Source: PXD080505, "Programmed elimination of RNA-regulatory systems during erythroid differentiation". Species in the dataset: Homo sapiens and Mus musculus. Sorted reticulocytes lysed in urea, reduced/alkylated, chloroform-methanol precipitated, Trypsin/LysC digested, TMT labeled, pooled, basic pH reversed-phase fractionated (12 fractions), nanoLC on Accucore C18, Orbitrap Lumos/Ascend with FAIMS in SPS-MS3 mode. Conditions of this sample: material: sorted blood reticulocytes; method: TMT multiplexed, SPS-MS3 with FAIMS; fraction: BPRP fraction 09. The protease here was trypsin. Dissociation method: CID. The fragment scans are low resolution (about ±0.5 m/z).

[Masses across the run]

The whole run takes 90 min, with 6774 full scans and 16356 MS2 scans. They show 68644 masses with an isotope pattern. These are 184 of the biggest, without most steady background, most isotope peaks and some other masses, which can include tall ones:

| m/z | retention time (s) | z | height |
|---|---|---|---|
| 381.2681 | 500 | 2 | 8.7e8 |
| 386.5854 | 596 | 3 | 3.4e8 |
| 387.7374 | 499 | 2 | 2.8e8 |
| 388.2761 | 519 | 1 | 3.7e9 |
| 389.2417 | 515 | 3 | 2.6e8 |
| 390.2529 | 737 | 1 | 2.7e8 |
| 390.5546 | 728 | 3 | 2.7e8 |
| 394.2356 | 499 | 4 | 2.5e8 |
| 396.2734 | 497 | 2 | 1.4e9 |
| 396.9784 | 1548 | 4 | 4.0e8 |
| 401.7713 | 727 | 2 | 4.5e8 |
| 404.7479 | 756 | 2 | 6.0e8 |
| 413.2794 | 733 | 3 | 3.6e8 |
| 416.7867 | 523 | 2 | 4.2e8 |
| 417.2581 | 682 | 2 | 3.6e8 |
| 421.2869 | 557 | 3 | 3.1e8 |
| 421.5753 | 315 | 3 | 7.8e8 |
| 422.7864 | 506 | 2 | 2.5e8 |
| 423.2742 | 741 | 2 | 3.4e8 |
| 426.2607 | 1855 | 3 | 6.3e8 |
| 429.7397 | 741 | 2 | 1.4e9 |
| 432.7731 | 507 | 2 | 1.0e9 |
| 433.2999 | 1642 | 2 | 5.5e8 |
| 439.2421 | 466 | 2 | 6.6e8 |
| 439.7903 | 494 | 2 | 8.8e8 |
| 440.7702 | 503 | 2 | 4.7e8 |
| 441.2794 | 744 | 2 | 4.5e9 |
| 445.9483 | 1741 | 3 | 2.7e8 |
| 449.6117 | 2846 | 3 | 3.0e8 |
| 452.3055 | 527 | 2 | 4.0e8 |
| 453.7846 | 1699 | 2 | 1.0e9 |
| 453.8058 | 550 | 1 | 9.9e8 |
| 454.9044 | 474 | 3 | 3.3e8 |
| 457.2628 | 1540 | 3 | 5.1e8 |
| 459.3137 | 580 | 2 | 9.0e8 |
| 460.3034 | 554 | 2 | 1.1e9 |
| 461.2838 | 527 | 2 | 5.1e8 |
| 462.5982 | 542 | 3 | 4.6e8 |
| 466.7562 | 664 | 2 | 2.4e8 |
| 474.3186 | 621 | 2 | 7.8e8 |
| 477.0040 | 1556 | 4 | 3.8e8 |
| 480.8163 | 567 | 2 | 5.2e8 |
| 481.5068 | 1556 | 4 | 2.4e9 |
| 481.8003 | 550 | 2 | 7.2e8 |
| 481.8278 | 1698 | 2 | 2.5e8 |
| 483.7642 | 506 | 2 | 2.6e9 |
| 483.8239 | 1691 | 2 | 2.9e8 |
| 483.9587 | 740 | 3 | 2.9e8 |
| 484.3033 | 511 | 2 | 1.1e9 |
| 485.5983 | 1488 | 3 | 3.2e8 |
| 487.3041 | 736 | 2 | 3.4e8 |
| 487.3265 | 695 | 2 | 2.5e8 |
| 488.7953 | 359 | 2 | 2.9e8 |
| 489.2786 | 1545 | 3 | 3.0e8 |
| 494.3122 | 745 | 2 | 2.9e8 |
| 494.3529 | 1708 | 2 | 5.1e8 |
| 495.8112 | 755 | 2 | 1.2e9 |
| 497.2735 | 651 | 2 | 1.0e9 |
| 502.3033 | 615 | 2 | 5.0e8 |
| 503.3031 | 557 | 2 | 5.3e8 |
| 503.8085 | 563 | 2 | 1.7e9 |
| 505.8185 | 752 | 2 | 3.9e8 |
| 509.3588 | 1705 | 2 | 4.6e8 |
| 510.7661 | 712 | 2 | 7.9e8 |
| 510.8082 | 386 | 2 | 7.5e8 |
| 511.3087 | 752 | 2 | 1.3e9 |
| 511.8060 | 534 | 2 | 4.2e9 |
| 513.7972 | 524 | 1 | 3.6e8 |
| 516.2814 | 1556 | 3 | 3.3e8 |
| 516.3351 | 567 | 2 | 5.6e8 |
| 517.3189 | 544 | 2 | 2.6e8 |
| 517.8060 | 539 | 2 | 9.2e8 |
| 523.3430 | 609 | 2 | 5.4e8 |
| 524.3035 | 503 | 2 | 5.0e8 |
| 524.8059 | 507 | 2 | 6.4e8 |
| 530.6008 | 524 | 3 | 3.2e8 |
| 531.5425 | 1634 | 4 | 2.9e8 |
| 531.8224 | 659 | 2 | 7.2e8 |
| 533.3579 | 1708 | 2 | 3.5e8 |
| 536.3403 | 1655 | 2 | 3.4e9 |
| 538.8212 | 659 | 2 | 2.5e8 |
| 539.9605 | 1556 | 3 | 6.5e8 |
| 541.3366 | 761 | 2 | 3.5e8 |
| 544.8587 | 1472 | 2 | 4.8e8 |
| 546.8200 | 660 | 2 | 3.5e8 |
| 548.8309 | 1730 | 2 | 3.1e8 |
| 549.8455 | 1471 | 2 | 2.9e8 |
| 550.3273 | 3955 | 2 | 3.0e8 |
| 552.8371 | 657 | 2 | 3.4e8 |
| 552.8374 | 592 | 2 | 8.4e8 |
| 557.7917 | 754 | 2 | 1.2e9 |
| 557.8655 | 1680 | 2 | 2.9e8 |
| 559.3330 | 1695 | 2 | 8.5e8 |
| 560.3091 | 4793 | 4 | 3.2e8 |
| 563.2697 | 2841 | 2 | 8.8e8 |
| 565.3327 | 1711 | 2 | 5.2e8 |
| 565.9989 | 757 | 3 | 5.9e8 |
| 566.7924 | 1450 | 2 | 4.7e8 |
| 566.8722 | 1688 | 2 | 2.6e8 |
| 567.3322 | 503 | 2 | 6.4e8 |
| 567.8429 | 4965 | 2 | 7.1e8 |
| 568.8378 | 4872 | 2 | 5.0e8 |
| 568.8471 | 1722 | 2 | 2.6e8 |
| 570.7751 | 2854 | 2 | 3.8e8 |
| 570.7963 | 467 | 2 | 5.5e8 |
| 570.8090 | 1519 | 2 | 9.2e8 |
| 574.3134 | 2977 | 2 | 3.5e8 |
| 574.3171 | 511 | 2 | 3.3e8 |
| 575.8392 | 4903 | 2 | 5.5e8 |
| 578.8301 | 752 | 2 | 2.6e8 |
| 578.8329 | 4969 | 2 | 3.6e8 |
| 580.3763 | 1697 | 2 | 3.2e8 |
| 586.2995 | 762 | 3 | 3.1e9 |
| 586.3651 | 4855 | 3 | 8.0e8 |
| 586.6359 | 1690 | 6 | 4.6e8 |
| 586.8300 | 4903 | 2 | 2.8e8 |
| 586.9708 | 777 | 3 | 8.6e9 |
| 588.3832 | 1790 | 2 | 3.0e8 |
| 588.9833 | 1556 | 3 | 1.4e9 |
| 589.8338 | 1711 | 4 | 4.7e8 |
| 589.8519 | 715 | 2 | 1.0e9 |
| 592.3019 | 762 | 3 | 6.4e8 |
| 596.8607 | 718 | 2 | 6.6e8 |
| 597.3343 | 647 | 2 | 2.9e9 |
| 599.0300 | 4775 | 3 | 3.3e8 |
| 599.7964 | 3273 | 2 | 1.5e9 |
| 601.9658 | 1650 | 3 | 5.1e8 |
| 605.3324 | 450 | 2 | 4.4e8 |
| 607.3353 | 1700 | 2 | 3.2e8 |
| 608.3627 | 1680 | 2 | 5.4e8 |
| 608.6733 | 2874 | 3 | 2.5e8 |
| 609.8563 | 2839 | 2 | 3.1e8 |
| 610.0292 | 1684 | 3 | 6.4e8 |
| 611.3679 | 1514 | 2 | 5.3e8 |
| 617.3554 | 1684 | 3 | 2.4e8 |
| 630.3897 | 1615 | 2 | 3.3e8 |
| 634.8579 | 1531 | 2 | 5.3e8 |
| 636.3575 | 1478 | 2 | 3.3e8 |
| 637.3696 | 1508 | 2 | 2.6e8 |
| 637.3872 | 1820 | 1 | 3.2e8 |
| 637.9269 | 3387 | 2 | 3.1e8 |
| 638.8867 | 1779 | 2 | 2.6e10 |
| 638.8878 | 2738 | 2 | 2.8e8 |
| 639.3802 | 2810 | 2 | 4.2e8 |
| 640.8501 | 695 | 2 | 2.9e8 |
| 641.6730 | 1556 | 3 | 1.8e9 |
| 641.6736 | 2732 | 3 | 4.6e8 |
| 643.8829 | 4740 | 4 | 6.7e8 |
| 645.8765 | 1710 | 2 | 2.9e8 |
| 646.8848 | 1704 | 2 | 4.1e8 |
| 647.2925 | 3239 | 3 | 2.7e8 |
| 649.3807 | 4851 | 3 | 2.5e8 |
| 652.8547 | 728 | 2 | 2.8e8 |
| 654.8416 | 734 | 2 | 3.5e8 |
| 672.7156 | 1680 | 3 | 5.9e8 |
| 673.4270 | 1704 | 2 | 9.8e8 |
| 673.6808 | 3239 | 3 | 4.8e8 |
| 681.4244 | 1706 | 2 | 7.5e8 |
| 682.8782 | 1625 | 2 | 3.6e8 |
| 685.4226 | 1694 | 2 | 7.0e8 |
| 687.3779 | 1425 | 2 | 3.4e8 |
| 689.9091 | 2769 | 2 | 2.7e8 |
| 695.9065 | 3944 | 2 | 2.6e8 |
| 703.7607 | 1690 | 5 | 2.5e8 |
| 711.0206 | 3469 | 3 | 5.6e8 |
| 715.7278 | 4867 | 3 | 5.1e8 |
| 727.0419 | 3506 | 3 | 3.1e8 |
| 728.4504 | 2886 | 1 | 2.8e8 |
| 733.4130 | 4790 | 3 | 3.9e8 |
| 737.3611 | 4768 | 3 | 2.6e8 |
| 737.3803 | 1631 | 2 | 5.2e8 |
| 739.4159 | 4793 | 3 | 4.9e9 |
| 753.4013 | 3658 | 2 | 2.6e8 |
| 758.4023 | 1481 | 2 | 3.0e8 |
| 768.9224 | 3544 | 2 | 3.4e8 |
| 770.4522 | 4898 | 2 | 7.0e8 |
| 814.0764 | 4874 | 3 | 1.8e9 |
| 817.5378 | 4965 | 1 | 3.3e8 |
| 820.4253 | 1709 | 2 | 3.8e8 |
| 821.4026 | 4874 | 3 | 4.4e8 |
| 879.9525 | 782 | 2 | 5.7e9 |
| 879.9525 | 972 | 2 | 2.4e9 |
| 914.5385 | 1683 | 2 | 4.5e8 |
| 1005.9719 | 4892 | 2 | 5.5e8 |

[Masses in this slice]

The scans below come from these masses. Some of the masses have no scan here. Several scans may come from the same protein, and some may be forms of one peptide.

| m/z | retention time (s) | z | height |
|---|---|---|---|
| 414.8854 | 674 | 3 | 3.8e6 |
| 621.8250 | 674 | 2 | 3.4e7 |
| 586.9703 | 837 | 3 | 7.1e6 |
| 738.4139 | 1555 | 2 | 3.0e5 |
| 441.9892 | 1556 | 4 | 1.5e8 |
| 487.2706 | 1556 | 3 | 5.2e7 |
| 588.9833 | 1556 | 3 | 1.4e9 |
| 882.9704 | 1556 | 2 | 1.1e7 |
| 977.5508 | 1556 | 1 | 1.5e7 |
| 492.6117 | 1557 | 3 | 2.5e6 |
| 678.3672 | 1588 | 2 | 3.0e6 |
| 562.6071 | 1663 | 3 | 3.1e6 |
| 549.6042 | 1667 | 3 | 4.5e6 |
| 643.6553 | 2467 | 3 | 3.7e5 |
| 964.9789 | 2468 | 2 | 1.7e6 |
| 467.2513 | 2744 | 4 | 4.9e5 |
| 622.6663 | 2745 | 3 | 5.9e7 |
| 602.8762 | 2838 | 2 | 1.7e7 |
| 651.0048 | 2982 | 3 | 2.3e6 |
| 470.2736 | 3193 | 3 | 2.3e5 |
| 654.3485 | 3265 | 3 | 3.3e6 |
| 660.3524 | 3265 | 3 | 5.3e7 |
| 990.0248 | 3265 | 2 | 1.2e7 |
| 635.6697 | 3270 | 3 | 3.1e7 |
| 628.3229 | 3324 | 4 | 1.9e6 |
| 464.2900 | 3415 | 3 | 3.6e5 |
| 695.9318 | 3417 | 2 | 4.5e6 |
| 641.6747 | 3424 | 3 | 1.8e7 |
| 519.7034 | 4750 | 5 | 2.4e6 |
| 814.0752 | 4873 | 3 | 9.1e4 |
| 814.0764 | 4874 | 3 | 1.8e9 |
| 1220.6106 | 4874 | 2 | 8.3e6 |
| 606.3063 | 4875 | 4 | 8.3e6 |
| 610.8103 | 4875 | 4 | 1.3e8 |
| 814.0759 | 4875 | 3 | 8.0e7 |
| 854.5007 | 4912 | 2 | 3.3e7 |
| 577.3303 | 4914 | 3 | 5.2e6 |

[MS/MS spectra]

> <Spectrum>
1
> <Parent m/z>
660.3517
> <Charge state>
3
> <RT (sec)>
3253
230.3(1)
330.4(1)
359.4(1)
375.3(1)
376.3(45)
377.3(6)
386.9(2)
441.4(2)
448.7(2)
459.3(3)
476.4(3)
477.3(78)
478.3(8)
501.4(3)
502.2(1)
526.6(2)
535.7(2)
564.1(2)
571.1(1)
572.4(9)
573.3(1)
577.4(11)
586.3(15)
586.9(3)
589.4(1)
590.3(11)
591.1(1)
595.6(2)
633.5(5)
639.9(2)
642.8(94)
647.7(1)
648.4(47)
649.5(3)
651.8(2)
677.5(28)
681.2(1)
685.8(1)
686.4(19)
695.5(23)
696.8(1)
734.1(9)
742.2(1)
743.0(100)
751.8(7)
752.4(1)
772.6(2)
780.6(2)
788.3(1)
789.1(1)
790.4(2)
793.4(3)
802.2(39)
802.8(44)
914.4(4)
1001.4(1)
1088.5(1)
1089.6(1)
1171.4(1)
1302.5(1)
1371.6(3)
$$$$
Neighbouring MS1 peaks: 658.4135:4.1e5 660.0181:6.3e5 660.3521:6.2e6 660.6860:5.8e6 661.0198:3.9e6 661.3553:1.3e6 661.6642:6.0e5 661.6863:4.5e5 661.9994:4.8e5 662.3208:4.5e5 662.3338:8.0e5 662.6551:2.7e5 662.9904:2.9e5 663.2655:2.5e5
Candidate peptides: {"(tmt)-DSTYSMSSTLSLTK(tmt)": "secure"}
Peaks accounted for:
m/z 376.3: y1
m/z 377.3: y1 isotope
m/z 459.3: y2-H2O
m/z 477.3: y2
m/z 478.3: y2 isotope
m/z 501.4: b7^2
m/z 572.4: y3-H2O
m/z 573.3: y3-H2O isotope
m/z 586.3: b9-H2O^2
m/z 590.3: y3
m/z 591.1: y3 isotope
m/z 595.6: b9^2
m/z 633.5: y10-H2O^2
m/z 642.8: y10^2 or b10-H2O^2
m/z 677.5: y4
m/z 686.4: b11-H2O^2
m/z 695.5: b11^2
m/z 743.0: b12-H2O^2
m/z 751.8: b12^2
m/z 772.6: y5-H2O
m/z 790.4: y5
m/z 793.4: b13-H2O^2
m/z 802.8: b13^2
m/z 914.4: b6
m/z 1088.5: b8
m/z 1089.6: b8 isotope
m/z 1371.6: b11-H2O

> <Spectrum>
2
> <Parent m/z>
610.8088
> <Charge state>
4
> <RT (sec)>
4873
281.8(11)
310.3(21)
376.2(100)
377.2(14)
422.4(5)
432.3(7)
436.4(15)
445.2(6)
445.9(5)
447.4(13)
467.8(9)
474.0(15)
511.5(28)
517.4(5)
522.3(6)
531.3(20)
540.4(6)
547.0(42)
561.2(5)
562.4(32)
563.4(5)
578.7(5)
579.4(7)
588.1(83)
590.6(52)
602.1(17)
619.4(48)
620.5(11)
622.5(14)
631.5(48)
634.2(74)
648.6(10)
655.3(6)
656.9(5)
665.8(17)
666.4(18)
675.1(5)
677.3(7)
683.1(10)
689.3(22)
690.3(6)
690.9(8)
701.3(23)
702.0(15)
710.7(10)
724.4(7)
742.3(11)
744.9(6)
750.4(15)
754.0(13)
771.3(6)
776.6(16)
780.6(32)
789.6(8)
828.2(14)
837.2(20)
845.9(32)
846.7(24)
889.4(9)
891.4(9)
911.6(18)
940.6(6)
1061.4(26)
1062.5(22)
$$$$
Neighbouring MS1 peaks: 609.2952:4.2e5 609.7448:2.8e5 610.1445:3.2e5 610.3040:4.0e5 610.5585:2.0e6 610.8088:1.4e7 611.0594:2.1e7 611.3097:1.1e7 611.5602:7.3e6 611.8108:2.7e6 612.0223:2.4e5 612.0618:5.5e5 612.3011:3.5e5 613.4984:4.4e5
Candidate peptides: {"(tmt)-YFDSFGDLSSASAIMGN(deam)AK(tmt)": "probable"}
Source protein: Hemoglobin subunit beta-1 (Hbb-b1, P02088) (or a close relative)
Peaks accounted for:
m/z 281.8: y3^2
m/z 310.3: y4^2
m/z 376.2: y1
m/z 377.2: y1 isotope
m/z 432.3: y6^2
m/z 447.4: y2
m/z 467.8: y7^2
m/z 511.5: y8^2
m/z 522.3: b2-H2O
m/z 540.4: b2
m/z 547.0: y9^2
m/z 562.4: y3
m/z 563.4: y3 isotope
m/z 590.6: y10^2
m/z 619.4: y4
m/z 620.5: y4 isotope
m/z 622.5: b9-H2O^2
m/z 631.5: b9^2
m/z 634.2: y11^2
m/z 655.3: b3
m/z 665.8: b10-H2O^2
m/z 675.1: b10^2
m/z 701.3: b11-H2O^2
m/z 710.7: b11^2
m/z 724.4: b4-H2O
m/z 742.3: b4
m/z 744.9: b12-H2O^2
m/z 750.4: y5
m/z 754.0: b12^2
m/z 776.6: y14^2
m/z 780.6: b13-H2O^2
m/z 789.6: b13^2
m/z 845.9: b14^2
m/z 889.4: b5
m/z 911.6: b15^2
m/z 1061.4: b7
m/z 1062.5: b7 isotope

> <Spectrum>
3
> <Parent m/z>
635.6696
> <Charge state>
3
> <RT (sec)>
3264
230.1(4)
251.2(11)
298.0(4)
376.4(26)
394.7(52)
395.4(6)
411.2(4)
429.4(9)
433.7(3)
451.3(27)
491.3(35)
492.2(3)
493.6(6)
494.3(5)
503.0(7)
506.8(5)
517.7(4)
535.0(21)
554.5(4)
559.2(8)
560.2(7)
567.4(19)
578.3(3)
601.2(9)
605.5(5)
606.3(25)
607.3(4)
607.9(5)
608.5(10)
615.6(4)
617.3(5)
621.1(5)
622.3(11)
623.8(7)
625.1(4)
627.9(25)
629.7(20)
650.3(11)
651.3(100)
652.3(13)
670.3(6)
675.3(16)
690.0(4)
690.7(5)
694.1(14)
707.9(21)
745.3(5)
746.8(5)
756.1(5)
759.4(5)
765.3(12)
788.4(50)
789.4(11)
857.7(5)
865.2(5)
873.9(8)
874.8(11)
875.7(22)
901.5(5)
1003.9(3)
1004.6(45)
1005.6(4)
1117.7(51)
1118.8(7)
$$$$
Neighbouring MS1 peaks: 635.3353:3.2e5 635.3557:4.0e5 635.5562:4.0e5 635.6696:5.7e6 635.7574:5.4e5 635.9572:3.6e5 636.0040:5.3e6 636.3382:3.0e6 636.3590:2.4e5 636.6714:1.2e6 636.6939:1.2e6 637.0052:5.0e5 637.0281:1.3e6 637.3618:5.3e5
Candidate peptides: {"(tmt)-GTFASLS(-h2o)ELHC(cam)DK(tmt)": "uncertain", "(tmt)-GTFASLSE(-h2o)LHC(cam)DK(tmt)": "outside chance", "(tmt)-GTFAS(-h2o)LSELHC(cam)DK(tmt)": "outside chance"}
Source protein: Hemoglobin subunit beta-1 (Hbb-b1, P02088) (or a close relative)
Fragments explained for the leading candidate:
m/z 376.4: y1
m/z 394.7: b6-H2O^2 or y4^2
m/z 429.4: b7-H2O^2
m/z 451.3: y5^2
m/z 491.3: y2
m/z 492.2: y2 isotope
m/z 606.3: b4
m/z 607.3: b4 isotope
m/z 627.9: b10^2
m/z 629.7: prec-H2O^3
m/z 650.3: y9^2
m/z 651.3: y3
m/z 652.3: y3 isotope
m/z 675.3: b5-H2O
m/z 707.9: b11^2
m/z 759.4: y11^2
m/z 765.3: b12^2
m/z 788.4: y4
m/z 789.4: y4 isotope
m/z 875.7: b7
m/z 901.5: y5
m/z 1004.6: b8
m/z 1005.6: b8 isotope
m/z 1117.7: b9
m/z 1118.8: b9 isotope

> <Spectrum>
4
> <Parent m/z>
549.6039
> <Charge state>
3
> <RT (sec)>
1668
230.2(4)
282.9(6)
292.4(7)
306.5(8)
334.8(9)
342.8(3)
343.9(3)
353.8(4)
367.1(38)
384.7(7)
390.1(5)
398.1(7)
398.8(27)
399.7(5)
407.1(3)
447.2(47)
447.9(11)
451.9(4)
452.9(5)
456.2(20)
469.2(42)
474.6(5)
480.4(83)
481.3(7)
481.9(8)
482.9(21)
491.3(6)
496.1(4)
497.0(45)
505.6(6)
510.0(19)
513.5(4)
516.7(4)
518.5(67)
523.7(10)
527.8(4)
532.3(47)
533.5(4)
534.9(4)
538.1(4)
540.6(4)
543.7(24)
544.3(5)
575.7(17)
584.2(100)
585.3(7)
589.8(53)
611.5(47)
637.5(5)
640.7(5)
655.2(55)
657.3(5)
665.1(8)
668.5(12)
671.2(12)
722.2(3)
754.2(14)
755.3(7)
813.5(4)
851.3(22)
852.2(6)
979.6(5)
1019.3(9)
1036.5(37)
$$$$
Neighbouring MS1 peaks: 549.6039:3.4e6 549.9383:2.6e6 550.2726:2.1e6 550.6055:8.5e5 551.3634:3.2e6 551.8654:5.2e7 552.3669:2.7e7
Candidate peptides: {"(tmt)-HIMGQN(-nh3)VADYMR": "favoured"}
Source protein: Large ribosomal subunit protein uL18 (Rpl5, P47962), if the peptide is right
Peaks accounted for:
m/z 334.8: b4^2
m/z 367.1: b1
m/z 398.8: b5^2
m/z 447.2: b6^2
m/z 469.2: y3
m/z 480.4: b2
m/z 481.3: b2 isotope
m/z 497.0: b7^2
m/z 510.0: y9-H2O^2
m/z 518.5: y9^2
m/z 523.7: b8-H2O^2 or b8-NH3^2
m/z 532.3: b8^2
m/z 543.7: prec-H2O^3
m/z 575.7: y10-NH3^2 or y10-H2O^2
m/z 584.2: y4
m/z 585.3: y4 isotope
m/z 589.8: b9^2
m/z 611.5: b3
m/z 655.2: y5
m/z 668.5: b4
m/z 671.2: b10^2
m/z 754.2: y6
m/z 755.3: y6 isotope
m/z 851.3: y7
m/z 852.2: y7 isotope
m/z 979.6: y8
m/z 1019.3: y9-NH3
m/z 1036.5: y9

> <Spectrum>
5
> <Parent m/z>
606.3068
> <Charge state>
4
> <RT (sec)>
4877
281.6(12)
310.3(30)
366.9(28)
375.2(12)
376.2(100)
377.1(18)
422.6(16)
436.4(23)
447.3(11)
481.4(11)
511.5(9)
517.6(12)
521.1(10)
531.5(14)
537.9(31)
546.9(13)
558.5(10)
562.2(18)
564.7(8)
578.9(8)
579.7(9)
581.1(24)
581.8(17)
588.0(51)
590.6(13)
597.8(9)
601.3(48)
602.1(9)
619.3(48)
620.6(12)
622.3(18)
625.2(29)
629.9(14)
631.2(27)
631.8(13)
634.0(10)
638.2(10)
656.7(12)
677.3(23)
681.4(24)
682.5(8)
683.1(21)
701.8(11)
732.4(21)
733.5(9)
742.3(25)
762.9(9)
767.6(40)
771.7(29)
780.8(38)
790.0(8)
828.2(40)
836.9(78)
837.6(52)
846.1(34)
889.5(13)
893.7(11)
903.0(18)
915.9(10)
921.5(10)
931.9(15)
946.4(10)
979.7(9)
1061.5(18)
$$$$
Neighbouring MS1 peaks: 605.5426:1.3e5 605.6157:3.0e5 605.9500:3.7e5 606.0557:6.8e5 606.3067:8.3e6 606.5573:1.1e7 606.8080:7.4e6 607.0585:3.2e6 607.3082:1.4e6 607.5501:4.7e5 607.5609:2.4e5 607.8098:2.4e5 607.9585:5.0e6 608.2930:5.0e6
Candidate peptides: unidentified

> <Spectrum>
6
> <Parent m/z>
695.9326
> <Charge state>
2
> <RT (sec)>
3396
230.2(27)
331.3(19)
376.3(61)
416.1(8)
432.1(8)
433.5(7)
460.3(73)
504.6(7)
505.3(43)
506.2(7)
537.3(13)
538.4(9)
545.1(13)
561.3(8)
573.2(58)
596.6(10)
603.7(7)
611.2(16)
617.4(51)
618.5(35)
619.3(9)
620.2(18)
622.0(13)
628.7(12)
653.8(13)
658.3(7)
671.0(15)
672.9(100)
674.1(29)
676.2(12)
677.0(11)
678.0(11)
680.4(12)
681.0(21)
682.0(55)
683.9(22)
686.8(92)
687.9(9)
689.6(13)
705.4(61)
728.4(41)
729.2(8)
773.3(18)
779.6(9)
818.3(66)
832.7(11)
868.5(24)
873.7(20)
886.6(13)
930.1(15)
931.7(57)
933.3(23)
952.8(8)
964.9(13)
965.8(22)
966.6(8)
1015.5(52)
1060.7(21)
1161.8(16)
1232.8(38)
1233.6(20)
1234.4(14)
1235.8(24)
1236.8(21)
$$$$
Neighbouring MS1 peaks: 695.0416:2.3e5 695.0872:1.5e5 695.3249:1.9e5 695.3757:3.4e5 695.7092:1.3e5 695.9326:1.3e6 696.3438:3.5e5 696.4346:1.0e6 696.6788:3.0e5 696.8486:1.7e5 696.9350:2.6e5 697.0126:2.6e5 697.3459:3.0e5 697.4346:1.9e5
Candidate peptides: {"(tmt)-TEILSLEK(tmt)": "secure"}
Source protein: NIF3-like protein 1 (Nif3l1, Q9EQ80)
Peaks accounted for:
m/z 331.3: b1
m/z 376.3: y1
m/z 432.1: a2
m/z 460.3: b2
m/z 505.3: y2
m/z 506.2: y2 isotope
m/z 573.2: b3
m/z 658.3: a4
m/z 686.8: prec-H2O^2
m/z 705.4: y4
m/z 773.3: b5
m/z 818.3: y5
m/z 868.5: b6-H2O
m/z 886.6: b6
m/z 931.7: y6
m/z 1015.5: b7
m/z 1060.7: y7

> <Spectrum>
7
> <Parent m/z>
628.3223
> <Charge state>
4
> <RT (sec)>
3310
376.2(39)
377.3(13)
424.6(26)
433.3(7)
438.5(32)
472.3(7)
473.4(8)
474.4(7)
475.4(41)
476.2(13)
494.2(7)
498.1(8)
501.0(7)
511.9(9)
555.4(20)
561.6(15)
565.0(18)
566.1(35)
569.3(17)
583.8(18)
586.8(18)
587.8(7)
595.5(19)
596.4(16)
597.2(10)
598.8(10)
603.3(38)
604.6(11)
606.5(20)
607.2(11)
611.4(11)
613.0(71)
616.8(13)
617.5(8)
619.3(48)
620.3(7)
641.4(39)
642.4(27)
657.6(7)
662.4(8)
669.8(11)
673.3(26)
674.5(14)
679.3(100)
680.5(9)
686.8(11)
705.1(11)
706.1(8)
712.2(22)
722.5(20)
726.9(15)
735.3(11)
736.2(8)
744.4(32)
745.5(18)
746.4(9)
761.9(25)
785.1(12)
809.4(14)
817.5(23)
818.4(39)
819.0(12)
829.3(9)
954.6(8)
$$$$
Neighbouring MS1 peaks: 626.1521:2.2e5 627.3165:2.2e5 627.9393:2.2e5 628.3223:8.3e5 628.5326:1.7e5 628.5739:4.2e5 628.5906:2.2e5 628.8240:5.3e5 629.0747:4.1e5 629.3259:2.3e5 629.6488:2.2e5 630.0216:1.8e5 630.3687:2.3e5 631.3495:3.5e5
Candidate peptides: not identified

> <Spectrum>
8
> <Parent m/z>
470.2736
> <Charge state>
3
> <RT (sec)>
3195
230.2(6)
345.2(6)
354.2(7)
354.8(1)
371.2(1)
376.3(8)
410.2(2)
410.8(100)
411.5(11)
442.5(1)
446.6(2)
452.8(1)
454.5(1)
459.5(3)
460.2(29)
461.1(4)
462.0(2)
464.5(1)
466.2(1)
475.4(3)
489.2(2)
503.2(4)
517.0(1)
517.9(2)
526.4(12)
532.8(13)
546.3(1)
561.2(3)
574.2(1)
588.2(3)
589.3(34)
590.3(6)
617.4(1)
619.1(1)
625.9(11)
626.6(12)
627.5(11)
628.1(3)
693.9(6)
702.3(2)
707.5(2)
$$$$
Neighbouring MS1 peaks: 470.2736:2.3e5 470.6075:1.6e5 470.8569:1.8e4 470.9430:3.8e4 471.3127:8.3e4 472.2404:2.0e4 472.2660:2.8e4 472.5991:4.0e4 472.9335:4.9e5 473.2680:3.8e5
Candidate peptides: {"(tmt)-DFPTETIK(tmt)": "probable"}
Source protein: Interferon-related developmental regulator 1 (IFRD1, O00458, Homo sapiens)
Peaks accounted for:
m/z 345.2: b1
m/z 376.3: y1
m/z 410.8: y5^2
m/z 459.5: y6^2
m/z 489.2: y2
m/z 532.8: y7^2
m/z 561.2: a3
m/z 589.3: b3

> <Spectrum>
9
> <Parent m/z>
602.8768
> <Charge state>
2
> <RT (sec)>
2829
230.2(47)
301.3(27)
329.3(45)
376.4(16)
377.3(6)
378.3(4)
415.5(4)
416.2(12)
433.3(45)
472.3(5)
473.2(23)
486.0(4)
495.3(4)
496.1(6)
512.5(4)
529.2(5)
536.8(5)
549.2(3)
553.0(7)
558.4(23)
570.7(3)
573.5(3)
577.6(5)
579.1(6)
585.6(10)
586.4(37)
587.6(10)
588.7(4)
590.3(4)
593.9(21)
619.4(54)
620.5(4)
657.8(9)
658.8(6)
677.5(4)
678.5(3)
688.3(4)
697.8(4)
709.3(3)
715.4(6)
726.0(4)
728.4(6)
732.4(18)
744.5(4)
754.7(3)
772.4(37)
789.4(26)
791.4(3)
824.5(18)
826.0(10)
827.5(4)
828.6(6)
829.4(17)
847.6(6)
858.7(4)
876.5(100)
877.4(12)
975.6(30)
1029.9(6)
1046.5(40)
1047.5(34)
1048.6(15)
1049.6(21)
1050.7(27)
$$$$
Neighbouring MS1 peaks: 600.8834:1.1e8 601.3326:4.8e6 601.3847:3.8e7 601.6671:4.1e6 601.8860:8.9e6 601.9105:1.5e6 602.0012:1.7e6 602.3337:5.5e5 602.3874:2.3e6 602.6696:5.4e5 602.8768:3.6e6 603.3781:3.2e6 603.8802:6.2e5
Candidate peptides: {"(tmt)-VSGLWGK(tmt)": "secure"}
Source protein: a variant or close relative of Hemoglobin subunit beta-1 (Hbb-b1, P02088)
Peaks accounted for:
m/z 301.3: a1
m/z 329.3: b1
m/z 376.4: y1
m/z 377.3: y1 isotope
m/z 416.2: b2
m/z 433.3: y2
m/z 473.2: b3
m/z 586.4: b4
m/z 593.9: prec-H2O^2
m/z 619.4: y3
m/z 620.5: y3 isotope
m/z 715.4: y4-NH3
m/z 732.4: y4
m/z 772.4: b5
m/z 789.4: y5
m/z 829.4: b6
m/z 876.5: y6
m/z 877.4: y6 isotope

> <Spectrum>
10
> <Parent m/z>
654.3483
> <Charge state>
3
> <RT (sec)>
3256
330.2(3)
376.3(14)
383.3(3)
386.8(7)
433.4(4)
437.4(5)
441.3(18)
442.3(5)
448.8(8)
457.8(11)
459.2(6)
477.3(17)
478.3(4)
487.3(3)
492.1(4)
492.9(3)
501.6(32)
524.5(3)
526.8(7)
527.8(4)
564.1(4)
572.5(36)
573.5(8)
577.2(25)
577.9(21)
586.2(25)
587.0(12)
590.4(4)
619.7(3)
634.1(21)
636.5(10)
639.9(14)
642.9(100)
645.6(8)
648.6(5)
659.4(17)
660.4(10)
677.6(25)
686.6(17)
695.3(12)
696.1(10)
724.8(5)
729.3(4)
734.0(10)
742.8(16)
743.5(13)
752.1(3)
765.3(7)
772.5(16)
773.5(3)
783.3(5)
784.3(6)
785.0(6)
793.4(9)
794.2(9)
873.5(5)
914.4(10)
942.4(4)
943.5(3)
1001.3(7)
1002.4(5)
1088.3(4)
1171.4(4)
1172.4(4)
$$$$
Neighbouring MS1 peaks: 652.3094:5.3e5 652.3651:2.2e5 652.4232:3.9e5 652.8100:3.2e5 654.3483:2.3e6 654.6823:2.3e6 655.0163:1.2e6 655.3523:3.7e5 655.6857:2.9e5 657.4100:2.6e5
Candidate peptides: unknown

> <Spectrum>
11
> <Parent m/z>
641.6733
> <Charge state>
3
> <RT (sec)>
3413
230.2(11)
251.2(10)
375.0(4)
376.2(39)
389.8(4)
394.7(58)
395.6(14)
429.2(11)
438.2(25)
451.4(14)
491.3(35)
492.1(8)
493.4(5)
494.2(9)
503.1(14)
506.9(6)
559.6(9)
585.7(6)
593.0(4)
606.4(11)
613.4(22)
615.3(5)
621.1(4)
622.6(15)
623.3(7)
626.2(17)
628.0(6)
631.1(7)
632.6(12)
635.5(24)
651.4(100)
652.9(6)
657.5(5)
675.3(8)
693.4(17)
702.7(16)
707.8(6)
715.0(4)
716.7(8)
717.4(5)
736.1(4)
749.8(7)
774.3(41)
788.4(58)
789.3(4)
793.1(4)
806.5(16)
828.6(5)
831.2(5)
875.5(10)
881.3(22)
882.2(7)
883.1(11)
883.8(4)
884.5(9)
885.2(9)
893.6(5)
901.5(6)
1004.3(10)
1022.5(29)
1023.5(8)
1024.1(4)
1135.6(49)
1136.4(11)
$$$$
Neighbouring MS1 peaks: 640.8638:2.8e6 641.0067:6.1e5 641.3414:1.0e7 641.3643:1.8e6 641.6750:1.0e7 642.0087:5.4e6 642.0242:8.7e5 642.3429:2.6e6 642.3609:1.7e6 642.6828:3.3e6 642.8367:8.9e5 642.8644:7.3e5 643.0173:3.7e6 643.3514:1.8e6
Candidate peptides: {"(tmt)-GTFASLSELHC(cam)DK(tmt)": "secure"}
Source protein: Hemoglobin subunit beta-1 (Hbb-b1, P02088) (or a close relative)
Peaks accounted for:
m/z 376.2: y1
m/z 394.7: y4^2 or b6-H2O^2
m/z 438.2: b7-H2O^2
m/z 451.4: y5^2
m/z 491.3: y2
m/z 492.1: y2 isotope
m/z 503.1: b8-H2O^2
m/z 559.6: y7^2 or b9-H2O^2
m/z 606.4: b4
m/z 651.4: y3
m/z 675.3: b5-H2O
m/z 693.4: b5
m/z 774.3: b12^2
m/z 788.4: y4
m/z 789.3: y4 isotope
m/z 806.5: b6
m/z 875.5: b7-H2O
m/z 884.5: y5-NH3
m/z 893.6: b7
m/z 901.5: y5
m/z 1022.5: b8
m/z 1023.5: b8 isotope
m/z 1135.6: b9
m/z 1136.4: b9 isotope

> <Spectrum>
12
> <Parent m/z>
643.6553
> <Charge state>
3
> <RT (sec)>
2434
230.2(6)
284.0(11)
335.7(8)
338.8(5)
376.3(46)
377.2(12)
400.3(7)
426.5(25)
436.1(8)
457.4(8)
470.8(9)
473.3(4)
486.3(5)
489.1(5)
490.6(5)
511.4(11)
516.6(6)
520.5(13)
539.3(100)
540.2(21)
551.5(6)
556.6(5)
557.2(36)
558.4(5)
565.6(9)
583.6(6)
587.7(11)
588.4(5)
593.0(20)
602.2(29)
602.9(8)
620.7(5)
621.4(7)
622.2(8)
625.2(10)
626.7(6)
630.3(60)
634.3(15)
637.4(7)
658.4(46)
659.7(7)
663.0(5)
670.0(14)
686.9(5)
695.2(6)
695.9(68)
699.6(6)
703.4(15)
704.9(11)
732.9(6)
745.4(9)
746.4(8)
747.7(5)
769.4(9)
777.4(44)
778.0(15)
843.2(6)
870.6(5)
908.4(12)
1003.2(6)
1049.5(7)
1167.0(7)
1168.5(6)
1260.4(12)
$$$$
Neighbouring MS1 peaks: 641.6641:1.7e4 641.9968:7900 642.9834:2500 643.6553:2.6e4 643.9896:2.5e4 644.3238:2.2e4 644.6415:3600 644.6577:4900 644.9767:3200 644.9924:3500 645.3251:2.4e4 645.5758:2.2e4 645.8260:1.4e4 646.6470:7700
Candidate peptides: {"(tmt)-NNVTPDMEEMYK(tmt)": "secure"}
Source protein: a variant or close relative of Large ribosomal subunit protein uL18 (Rpl5, P47962)
Peaks accounted for:
m/z 335.7: y3^2
m/z 376.3: y1
m/z 377.2: y1 isotope
m/z 400.3: y4^2
m/z 539.3: y2
m/z 540.2: y2 isotope
m/z 557.2: b3
m/z 565.6: b8^2
m/z 587.7: y7^2
m/z 621.4: b9-H2O^2
m/z 630.3: b9^2
m/z 658.4: b4
m/z 695.9: b10^2
m/z 777.4: b11^2

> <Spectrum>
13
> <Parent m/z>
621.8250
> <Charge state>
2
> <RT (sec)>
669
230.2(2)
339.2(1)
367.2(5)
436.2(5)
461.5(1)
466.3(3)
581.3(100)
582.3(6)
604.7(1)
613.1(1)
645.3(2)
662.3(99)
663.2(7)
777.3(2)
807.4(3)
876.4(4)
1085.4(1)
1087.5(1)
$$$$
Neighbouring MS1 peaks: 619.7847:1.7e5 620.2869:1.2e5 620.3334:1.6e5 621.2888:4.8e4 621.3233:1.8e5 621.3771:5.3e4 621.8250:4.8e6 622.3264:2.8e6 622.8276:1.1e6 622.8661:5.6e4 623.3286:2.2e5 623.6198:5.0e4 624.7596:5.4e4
Candidate peptides: {"(tmt)-HVDPENFR": "secure"}
Source protein: Hemoglobin subunit beta-1 (Hbb-b1, P02088) (or a close relative)
Peaks accounted for:
m/z 339.2: a1
m/z 367.2: b1
m/z 436.2: y3
m/z 466.3: b2
m/z 581.3: b3
m/z 582.3: b3 isotope
m/z 645.3: y5-NH3
m/z 662.3: y5
m/z 663.2: y5 isotope
m/z 777.3: y6
m/z 807.4: b5
m/z 876.4: y7

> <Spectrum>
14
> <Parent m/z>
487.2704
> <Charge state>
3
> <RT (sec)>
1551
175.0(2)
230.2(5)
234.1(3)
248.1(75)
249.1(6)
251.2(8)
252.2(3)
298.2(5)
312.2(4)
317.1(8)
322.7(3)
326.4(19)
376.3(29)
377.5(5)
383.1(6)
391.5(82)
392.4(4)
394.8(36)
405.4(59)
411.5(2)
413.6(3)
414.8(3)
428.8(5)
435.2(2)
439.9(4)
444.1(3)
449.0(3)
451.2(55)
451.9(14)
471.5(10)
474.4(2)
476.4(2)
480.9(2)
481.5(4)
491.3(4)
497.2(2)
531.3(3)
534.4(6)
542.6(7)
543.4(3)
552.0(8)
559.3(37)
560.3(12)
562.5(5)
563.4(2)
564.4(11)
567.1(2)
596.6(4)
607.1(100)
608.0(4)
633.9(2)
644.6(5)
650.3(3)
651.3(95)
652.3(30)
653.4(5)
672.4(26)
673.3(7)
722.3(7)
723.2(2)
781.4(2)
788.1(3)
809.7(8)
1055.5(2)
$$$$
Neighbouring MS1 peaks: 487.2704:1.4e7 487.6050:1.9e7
Relative to scan 11, this peptide measures about 463.21 Da lighter. The peaks in common include that scan's y1, y2, y3 and y5^2. Moved by the same mass: that scan's b9 to 672.4 (b4 here).
Candidate peptides: {"(tmt)-LSELHC(cam)DK(tmt)": "probable"}
Source protein: Hemoglobin subunit beta-1 (Hbb-b1, P02088) (or a close relative)
Peaks accounted for:
m/z 326.4: y3^2
m/z 376.3: y1
m/z 377.5: y1 isotope
m/z 394.8: y4^2
m/z 405.4: b5^2
m/z 451.2: y5^2
m/z 491.3: y2
m/z 531.3: a3
m/z 559.3: b3 or y7^2
m/z 651.3: y3
m/z 652.3: y3 isotope
m/z 672.4: b4
m/z 673.3: b4 isotope

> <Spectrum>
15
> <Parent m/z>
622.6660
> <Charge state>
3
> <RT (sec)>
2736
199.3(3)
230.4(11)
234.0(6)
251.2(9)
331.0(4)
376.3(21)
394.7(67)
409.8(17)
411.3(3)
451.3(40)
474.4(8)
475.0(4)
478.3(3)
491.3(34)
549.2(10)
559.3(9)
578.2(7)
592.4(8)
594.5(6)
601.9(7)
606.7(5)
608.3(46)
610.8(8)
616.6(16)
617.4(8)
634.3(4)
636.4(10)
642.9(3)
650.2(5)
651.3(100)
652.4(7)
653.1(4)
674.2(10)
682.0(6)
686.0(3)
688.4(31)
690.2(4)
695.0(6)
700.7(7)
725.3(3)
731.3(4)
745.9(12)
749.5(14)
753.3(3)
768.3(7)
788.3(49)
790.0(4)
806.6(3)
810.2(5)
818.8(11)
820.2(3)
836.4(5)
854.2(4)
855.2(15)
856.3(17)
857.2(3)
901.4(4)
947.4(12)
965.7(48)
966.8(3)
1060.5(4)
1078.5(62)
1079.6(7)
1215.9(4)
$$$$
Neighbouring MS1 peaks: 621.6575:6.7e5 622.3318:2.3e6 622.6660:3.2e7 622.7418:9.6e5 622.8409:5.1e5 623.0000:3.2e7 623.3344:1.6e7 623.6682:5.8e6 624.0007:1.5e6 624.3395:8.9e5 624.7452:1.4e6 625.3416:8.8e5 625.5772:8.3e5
Against scan 11, this peptide measures about 57.02 Da lighter. Shared peaks include scan 11's y1, y2, y3, y4, y5 and y5^2. Moved by the same mass: that scan's b4 to 549.2 (b3 here), b5 to 636.4 (b4 here), b6 to 749.5 (b5 here), b7 to 836.4 (b6 here), b8 to 965.7 (b7 here).
Candidate peptides: {"(tmt)-TFASLSELHC(cam)DK(tmt)": "secure"}
Source protein: Hemoglobin subunit beta-1 (Hbb-b1, P02088) (or a close relative)
Peaks accounted for:
m/z 376.3: y1
m/z 394.7: y4^2
m/z 409.8: b6-H2O^2
m/z 451.3: y5^2
m/z 474.4: b7-H2O^2 or y2-NH3
m/z 478.3: b2
m/z 491.3: y2
m/z 549.2: b3
m/z 559.3: y7^2
m/z 608.3: b9^2
m/z 634.3: y3-NH3
m/z 636.4: b4
m/z 651.3: y3
m/z 652.4: y3 isotope
m/z 688.4: b10^2
m/z 695.0: y10^2
m/z 745.9: b11^2
m/z 749.5: b5
m/z 788.3: y4
m/z 836.4: b6
m/z 901.4: y5
m/z 947.4: b7-H2O
m/z 965.7: b7
m/z 966.8: b7 isotope
m/z 1078.5: b8
m/z 1079.6: b8 isotope

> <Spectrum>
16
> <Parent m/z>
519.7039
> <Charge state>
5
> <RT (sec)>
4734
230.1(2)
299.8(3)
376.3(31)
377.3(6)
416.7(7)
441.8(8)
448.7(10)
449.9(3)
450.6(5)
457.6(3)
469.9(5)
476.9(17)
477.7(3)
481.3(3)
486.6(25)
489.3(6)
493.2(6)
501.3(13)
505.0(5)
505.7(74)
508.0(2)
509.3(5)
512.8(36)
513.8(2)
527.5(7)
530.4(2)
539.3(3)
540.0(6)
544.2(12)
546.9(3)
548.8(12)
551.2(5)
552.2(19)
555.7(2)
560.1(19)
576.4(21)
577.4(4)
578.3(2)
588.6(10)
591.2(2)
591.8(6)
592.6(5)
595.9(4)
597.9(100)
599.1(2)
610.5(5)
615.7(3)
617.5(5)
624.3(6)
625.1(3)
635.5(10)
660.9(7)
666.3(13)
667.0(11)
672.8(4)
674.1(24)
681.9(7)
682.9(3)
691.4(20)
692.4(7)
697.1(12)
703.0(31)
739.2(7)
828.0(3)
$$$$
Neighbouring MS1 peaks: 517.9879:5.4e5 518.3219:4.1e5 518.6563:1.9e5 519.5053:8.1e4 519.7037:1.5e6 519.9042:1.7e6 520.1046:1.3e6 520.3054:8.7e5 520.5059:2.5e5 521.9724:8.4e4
Candidate peptides: no peptide assigned

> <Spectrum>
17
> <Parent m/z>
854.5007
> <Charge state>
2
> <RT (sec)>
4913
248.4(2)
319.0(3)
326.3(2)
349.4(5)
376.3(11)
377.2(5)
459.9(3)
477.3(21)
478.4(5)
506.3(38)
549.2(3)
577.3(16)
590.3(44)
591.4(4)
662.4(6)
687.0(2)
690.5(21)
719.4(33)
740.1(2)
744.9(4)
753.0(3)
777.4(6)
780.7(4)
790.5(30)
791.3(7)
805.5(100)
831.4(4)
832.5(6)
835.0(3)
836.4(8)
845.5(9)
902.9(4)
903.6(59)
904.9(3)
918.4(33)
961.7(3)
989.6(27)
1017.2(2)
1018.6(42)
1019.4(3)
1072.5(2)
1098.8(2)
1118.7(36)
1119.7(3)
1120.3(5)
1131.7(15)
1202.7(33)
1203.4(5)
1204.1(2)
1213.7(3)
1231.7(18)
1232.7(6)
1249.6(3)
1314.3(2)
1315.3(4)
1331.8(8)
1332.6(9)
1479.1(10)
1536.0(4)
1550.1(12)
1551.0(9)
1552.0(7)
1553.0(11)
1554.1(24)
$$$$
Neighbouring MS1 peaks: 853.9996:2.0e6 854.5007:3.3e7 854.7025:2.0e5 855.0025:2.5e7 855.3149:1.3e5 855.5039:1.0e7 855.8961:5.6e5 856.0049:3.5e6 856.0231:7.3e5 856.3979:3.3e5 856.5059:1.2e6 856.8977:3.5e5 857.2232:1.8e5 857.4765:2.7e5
Candidate peptides: {"(tmt)-FEALDLAELTK(tmt)": "secure"}
Source protein: FUN14 domain-containing protein 2 (Fundc2, Q9D6K8)
Peaks accounted for:
m/z 376.3: y1
m/z 377.2: b1
m/z 477.3: y2
m/z 478.4: y2 isotope
m/z 506.3: b2
m/z 549.2: a3
m/z 577.3: b3
m/z 590.3: y3
m/z 591.4: y3 isotope
m/z 662.4: a4
m/z 690.5: b4
m/z 719.4: y4
m/z 777.4: a5
m/z 790.5: y5
m/z 805.5: b5
m/z 845.5: prec-H2O^2
m/z 903.6: y6
m/z 918.4: b6
m/z 989.6: b7
m/z 1018.6: y7
m/z 1019.4: y7 isotope
m/z 1118.7: b8
m/z 1119.7: b8 isotope
m/z 1131.7: y8
m/z 1202.7: y9
m/z 1213.7: b9-H2O
m/z 1231.7: b9
m/z 1232.7: b9 isotope
m/z 1331.8: y10
m/z 1332.6: b10

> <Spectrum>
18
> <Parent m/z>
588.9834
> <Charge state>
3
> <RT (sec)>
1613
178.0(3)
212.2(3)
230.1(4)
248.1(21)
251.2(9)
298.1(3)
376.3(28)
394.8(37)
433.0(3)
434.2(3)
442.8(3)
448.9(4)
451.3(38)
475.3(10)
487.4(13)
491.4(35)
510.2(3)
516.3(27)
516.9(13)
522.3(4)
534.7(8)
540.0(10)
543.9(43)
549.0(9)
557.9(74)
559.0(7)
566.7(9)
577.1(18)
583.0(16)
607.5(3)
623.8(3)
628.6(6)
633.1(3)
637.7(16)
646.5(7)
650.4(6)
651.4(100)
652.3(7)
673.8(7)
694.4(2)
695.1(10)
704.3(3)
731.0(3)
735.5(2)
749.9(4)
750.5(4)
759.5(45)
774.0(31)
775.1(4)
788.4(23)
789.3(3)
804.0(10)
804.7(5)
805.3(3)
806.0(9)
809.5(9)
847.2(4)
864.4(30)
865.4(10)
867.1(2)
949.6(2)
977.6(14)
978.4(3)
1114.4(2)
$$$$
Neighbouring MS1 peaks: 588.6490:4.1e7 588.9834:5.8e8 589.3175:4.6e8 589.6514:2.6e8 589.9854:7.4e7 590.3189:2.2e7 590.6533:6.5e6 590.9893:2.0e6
Relative to scan 15, this peptide measures about 101.05 Da lighter. Recurring here: that scan's y1, y2, y3, y4, y4^2, y5^2 and y10^2. Shifted by that mass, divided by the ion's charge: scan 15's b6 to 735.5 (b5 here), b7 to 864.4 (b6 here), b8 to 977.6 (b7 here), b9^2 to 557.9 (b8^2 here), b10^2 to 637.7 (b9^2 here).
Candidate peptides: {"(tmt)-FASLSELHC(cam)DK(tmt)": "secure"}
Source protein: Hemoglobin subunit beta-1 (Hbb-b1, P02088) (or a close relative)
Peaks accounted for:
m/z 376.3: y1
m/z 394.8: y4^2
m/z 433.0: b6^2
m/z 451.3: y5^2
m/z 491.4: y2
m/z 549.0: b8-H2O^2
m/z 557.9: b8^2
m/z 583.0: prec-H2O^3
m/z 637.7: b9^2
m/z 650.4: y9-H2O^2
m/z 651.4: y3
m/z 652.3: y3 isotope
m/z 695.1: y10^2
m/z 735.5: b5
m/z 788.4: y4
m/z 789.3: y4 isotope
m/z 864.4: b6
m/z 865.4: b6 isotope
m/z 977.6: b7
m/z 978.4: b7 isotope

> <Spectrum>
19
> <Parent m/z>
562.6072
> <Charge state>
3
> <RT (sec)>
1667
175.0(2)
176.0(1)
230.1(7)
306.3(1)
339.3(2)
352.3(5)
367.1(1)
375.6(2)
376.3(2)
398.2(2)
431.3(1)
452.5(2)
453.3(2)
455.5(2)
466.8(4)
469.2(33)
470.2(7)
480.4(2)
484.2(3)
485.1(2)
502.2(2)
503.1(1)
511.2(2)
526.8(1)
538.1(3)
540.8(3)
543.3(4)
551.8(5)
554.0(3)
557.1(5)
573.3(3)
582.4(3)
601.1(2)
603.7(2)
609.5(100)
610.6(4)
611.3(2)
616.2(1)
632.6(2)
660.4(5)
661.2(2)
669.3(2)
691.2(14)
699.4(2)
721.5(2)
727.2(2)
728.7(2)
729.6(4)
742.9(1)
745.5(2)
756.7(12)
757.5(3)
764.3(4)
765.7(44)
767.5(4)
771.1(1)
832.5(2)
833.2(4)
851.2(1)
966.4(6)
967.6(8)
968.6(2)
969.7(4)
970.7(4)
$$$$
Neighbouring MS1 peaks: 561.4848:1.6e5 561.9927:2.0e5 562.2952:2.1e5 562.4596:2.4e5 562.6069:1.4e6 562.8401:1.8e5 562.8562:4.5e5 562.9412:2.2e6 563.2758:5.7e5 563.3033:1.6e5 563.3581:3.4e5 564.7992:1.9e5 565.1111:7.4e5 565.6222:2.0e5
Candidate peptides: {"(tmt)-HIMGQNVADYMR with a sodium ion in place of a proton (+21.982 Da) (unlocalised)": "probable"}
Source protein: Large ribosomal subunit protein uL18 (Rpl5, P47962)
Peaks accounted for:
m/z 469.2: y3
m/z 470.2: y3 isotope
m/z 480.4: b2
m/z 538.1: y9^2
m/z 540.8: b8^2
m/z 603.7: y10^2
m/z 609.5: b9^2
m/z 691.2: b10^2
m/z 756.7: b11^2

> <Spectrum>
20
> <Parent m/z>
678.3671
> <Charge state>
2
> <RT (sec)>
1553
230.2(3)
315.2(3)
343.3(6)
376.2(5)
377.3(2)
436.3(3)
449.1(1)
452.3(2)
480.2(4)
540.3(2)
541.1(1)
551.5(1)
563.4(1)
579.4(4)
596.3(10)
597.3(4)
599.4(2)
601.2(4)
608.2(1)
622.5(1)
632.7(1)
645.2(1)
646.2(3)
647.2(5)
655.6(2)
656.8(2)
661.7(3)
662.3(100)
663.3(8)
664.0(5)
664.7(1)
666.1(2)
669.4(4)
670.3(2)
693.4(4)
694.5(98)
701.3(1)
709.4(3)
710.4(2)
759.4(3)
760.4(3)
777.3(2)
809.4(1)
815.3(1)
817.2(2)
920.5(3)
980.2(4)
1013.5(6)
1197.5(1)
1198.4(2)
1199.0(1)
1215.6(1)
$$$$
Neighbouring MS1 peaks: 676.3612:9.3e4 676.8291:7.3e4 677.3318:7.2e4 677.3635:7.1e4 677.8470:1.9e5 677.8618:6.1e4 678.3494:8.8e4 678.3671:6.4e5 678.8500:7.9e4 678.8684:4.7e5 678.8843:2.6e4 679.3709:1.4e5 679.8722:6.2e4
Relative to scan 13, the neutral mass is about 113.08 Da heavier. Shared peaks include scan 13's y3, y5 and y6. Shifted by that mass: that scan's b1 to 480.2 (b2 here), b2 to 579.4 (b3 here), b3 to 694.5 (b4 here), b5 to 920.5 (b6 here).
Candidate peptides: {"(tmt)-LHVDPENFR": "secure"}
Source protein: Hemoglobin subunit beta-1 (Hbb-b1, P02088) (or a close relative)
Peaks accounted for:
m/z 315.2: a1
m/z 343.3: b1
m/z 436.3: y3
m/z 480.2: b2
m/z 579.4: b3
m/z 662.3: y5
m/z 663.3: y5 isotope
m/z 669.4: prec-H2O^2
m/z 694.5: b4
m/z 759.4: y6-H2O
m/z 777.3: y6
m/z 920.5: b6
m/z 1013.5: y8

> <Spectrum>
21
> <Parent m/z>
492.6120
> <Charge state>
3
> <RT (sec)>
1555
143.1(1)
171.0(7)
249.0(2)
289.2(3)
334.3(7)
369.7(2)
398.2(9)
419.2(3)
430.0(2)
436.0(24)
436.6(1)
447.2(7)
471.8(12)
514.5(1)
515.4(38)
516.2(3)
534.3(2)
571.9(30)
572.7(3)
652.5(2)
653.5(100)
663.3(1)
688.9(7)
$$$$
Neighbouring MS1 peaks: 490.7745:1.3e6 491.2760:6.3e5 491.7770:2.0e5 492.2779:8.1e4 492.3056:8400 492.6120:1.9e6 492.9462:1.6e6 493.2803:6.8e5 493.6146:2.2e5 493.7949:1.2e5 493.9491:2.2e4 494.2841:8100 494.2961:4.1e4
Candidate peptides: {"VAYISFGPHAGK(tmt)": "secure"}
Source protein: Large ribosomal subunit protein eL14 (Rpl14, Q9CR57)
Peaks accounted for:
m/z 171.0: b2
m/z 334.3: b3
m/z 398.2: y6^2
m/z 419.2: a4
m/z 436.0: y10^3
m/z 447.2: b4
m/z 471.8: y7^2
m/z 515.4: y8^2
m/z 534.3: b5
m/z 571.9: y9^2
m/z 653.5: y10^2
m/z 688.9: y11^2

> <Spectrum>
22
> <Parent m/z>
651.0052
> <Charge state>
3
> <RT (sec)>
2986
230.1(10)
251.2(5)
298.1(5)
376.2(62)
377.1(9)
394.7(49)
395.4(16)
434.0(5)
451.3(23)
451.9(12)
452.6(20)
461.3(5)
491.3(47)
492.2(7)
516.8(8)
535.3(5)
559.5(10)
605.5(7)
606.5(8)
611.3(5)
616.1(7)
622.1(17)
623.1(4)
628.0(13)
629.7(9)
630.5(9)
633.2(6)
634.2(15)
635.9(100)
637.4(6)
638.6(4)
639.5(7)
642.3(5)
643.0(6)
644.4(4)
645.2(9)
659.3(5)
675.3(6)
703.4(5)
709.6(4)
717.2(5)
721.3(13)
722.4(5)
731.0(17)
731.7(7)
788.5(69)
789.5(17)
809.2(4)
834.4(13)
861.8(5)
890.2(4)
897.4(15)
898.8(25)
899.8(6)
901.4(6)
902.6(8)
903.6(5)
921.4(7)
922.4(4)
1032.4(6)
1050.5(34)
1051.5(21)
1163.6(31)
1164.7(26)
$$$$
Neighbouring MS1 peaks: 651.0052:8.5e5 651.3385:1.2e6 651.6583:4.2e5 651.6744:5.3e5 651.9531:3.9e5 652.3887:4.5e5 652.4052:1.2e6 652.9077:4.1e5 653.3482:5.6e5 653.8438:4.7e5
Compared with scan 14, the neutral mass is about 491.20 Da heavier. Recurring here: that scan's y1, y2, y4^2 and y5^2. Shifted by that mass: scan 14's b4 to 1163.6 (b9 here).
Candidate peptides: {"(tmt)-GTFAN(deam)LSELHC(cam)DK(tmt)": "secure"}
Source protein: a variant or close relative of Hemoglobin subunit beta-1 (Hbb-b1, P02088)
Peaks accounted for:
m/z 376.2: y1
m/z 377.1: y1 isotope
m/z 394.7: y4^2
m/z 451.3: y5^2
m/z 461.3: b7^2
m/z 491.3: y2
m/z 492.2: y2 isotope
m/z 516.8: b8-H2O^2
m/z 535.3: b3
m/z 559.5: y7^2
m/z 633.2: y3-H2O
m/z 634.2: y3-NH3
m/z 645.2: prec-H2O^3
m/z 703.4: b5-H2O
m/z 721.3: b5
m/z 722.4: b5 isotope
m/z 731.0: b11^2
m/z 788.5: b12^2 or y4
m/z 834.4: b6
m/z 901.4: y5
m/z 921.4: b7
m/z 922.4: b7 isotope
m/z 1050.5: b8
m/z 1051.5: b8 isotope
m/z 1163.6: b9
m/z 1164.7: b9 isotope

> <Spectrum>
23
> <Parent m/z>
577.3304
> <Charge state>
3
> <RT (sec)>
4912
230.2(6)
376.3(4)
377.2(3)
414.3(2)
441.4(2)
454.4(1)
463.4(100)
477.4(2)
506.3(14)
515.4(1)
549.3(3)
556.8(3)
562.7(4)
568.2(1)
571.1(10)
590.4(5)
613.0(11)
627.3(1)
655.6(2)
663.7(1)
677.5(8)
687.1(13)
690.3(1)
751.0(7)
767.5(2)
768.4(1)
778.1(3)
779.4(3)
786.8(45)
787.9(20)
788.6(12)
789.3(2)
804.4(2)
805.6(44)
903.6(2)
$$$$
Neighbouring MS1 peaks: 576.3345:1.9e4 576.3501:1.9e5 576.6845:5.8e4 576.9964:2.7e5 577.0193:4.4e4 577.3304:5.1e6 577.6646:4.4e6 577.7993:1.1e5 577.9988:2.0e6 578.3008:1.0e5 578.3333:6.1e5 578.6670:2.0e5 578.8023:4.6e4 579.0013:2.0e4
Compared with scan 17, this peptide measures about 21.98 Da heavier. The peaks in common include that scan's b2, b5, y1, y2 and y3.
Candidate peptides: {"(tmt)-FEALDLAELTK(tmt) and a sodium ion in place of a proton (+21.982 Da), position not fixed by the fragments": "probable"}
Source protein: FUN14 domain-containing protein 2 (Fundc2, Q9D6K8)
Peaks accounted for:
m/z 376.3: y1
m/z 463.4: y6^2
m/z 477.4: y2
m/z 506.3: b2
m/z 549.3: a3
m/z 571.1: b8^2
m/z 590.4: y3
m/z 613.0: y9^2
m/z 677.5: y10^2
m/z 805.6: b5

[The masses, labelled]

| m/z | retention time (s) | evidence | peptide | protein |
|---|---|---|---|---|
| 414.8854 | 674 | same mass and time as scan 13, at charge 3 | (tmt)-HVDPENFR | Hbb-b1 (or a close relative) |
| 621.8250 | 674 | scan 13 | (tmt)-HVDPENFR | Hbb-b1 (or a close relative) |
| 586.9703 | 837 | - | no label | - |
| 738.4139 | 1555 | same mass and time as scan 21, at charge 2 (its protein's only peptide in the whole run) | VAYISFGPHAGK(tmt) | Rpl14 (rests on one peptide) |
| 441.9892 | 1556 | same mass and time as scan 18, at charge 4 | (tmt)-FASLSELHC(cam)DK(tmt) | Hbb-b1 (or a close relative) |
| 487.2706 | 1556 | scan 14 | (tmt)-LSELHC(cam)DK(tmt) | Hbb-b1 (or a close relative) |
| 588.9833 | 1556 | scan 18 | (tmt)-FASLSELHC(cam)DK(tmt) | Hbb-b1 (or a close relative) |
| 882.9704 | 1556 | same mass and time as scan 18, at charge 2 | (tmt)-FASLSELHC(cam)DK(tmt) | Hbb-b1 (or a close relative) |
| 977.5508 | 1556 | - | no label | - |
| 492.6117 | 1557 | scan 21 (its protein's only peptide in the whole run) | VAYISFGPHAGK(tmt) | Rpl14 (rests on one peptide) |
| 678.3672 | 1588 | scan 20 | (tmt)-LHVDPENFR | Hbb-b1 (or a close relative) |
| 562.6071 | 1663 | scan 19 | (tmt)-HIMGQNVADYMR with a sodium ion in place of a proton (+21.982 Da) (unlocalised) | Rpl5 |
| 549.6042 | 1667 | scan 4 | (tmt)-HIMGQN(-nh3)VADYMR (uncertain) | Rpl5, if the peptide is right |
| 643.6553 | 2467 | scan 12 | (tmt)-NNVTPDMEEMYK(tmt) | a variant or close relative of Rpl5 |
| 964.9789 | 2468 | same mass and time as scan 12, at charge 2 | (tmt)-NNVTPDMEEMYK(tmt) | a variant or close relative of Rpl5 |
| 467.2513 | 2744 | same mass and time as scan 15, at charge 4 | (tmt)-TFASLSELHC(cam)DK(tmt) | Hbb-b1 (or a close relative) |
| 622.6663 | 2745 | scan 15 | (tmt)-TFASLSELHC(cam)DK(tmt) | Hbb-b1 (or a close relative) |
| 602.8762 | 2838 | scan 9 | (tmt)-VSGLWGK(tmt) | a variant or close relative of Hbb-b1 |
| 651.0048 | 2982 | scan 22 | (tmt)-GTFAN(deam)LSELHC(cam)DK(tmt) | a variant or close relative of Hbb-b1 |
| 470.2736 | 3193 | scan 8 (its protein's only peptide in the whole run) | (tmt)-DFPTETIK(tmt) | IFRD1 (rests on one peptide) |
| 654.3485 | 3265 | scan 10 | no label | - |
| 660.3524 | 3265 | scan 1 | (tmt)-DSTYSMSSTLSLTK(tmt) | - |
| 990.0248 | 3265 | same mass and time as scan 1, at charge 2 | (tmt)-DSTYSMSSTLSLTK(tmt) | - |
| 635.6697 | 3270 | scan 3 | (tmt)-GTFASLS(-h2o)ELHC(cam)DK(tmt) (site uncertain) | Hbb-b1 (or a close relative) |
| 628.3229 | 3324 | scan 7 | no label | - |
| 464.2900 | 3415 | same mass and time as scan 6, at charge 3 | (tmt)-TEILSLEK(tmt) | Nif3l1 |
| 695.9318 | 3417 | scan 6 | (tmt)-TEILSLEK(tmt) | Nif3l1 |
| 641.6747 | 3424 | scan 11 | (tmt)-GTFASLSELHC(cam)DK(tmt) | Hbb-b1 (or a close relative) |
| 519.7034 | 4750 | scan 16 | no label | - |
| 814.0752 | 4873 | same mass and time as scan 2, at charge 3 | (tmt)-YFDSFGDLSSASAIMGN(deam)AK(tmt) | Hbb-b1 (or a close relative) |
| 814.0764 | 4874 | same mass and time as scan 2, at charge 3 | (tmt)-YFDSFGDLSSASAIMGN(deam)AK(tmt) | Hbb-b1 (or a close relative) |
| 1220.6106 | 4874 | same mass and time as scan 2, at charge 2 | (tmt)-YFDSFGDLSSASAIMGN(deam)AK(tmt) | Hbb-b1 (or a close relative) |
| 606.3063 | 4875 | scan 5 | no label | - |
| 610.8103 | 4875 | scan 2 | (tmt)-YFDSFGDLSSASAIMGN(deam)AK(tmt) | Hbb-b1 (or a close relative) |
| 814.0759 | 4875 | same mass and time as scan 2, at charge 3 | (tmt)-YFDSFGDLSSASAIMGN(deam)AK(tmt) | Hbb-b1 (or a close relative) |
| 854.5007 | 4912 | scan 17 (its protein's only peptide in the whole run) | (tmt)-FEALDLAELTK(tmt) | Fundc2 (rests on one peptide) |
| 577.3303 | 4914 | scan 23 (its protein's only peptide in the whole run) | (tmt)-FEALDLAELTK(tmt) with a sodium ion in place of a proton (+21.982 Da); the site is not settled | Fundc2 (rests on one peptide) |

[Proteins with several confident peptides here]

- Scans 2, 3, 9, 11, 13, 14, 15, 18, 20 and 22: 9 peptides of Hemoglobin subunit beta-1 (Hbb-b1, P02088) or of its close relatives.
- Scans 12 and 19: 2 peptides of Large ribosomal subunit protein uL18 (Rpl5, P47962) or of its close relatives. Scan 4 may belong here too.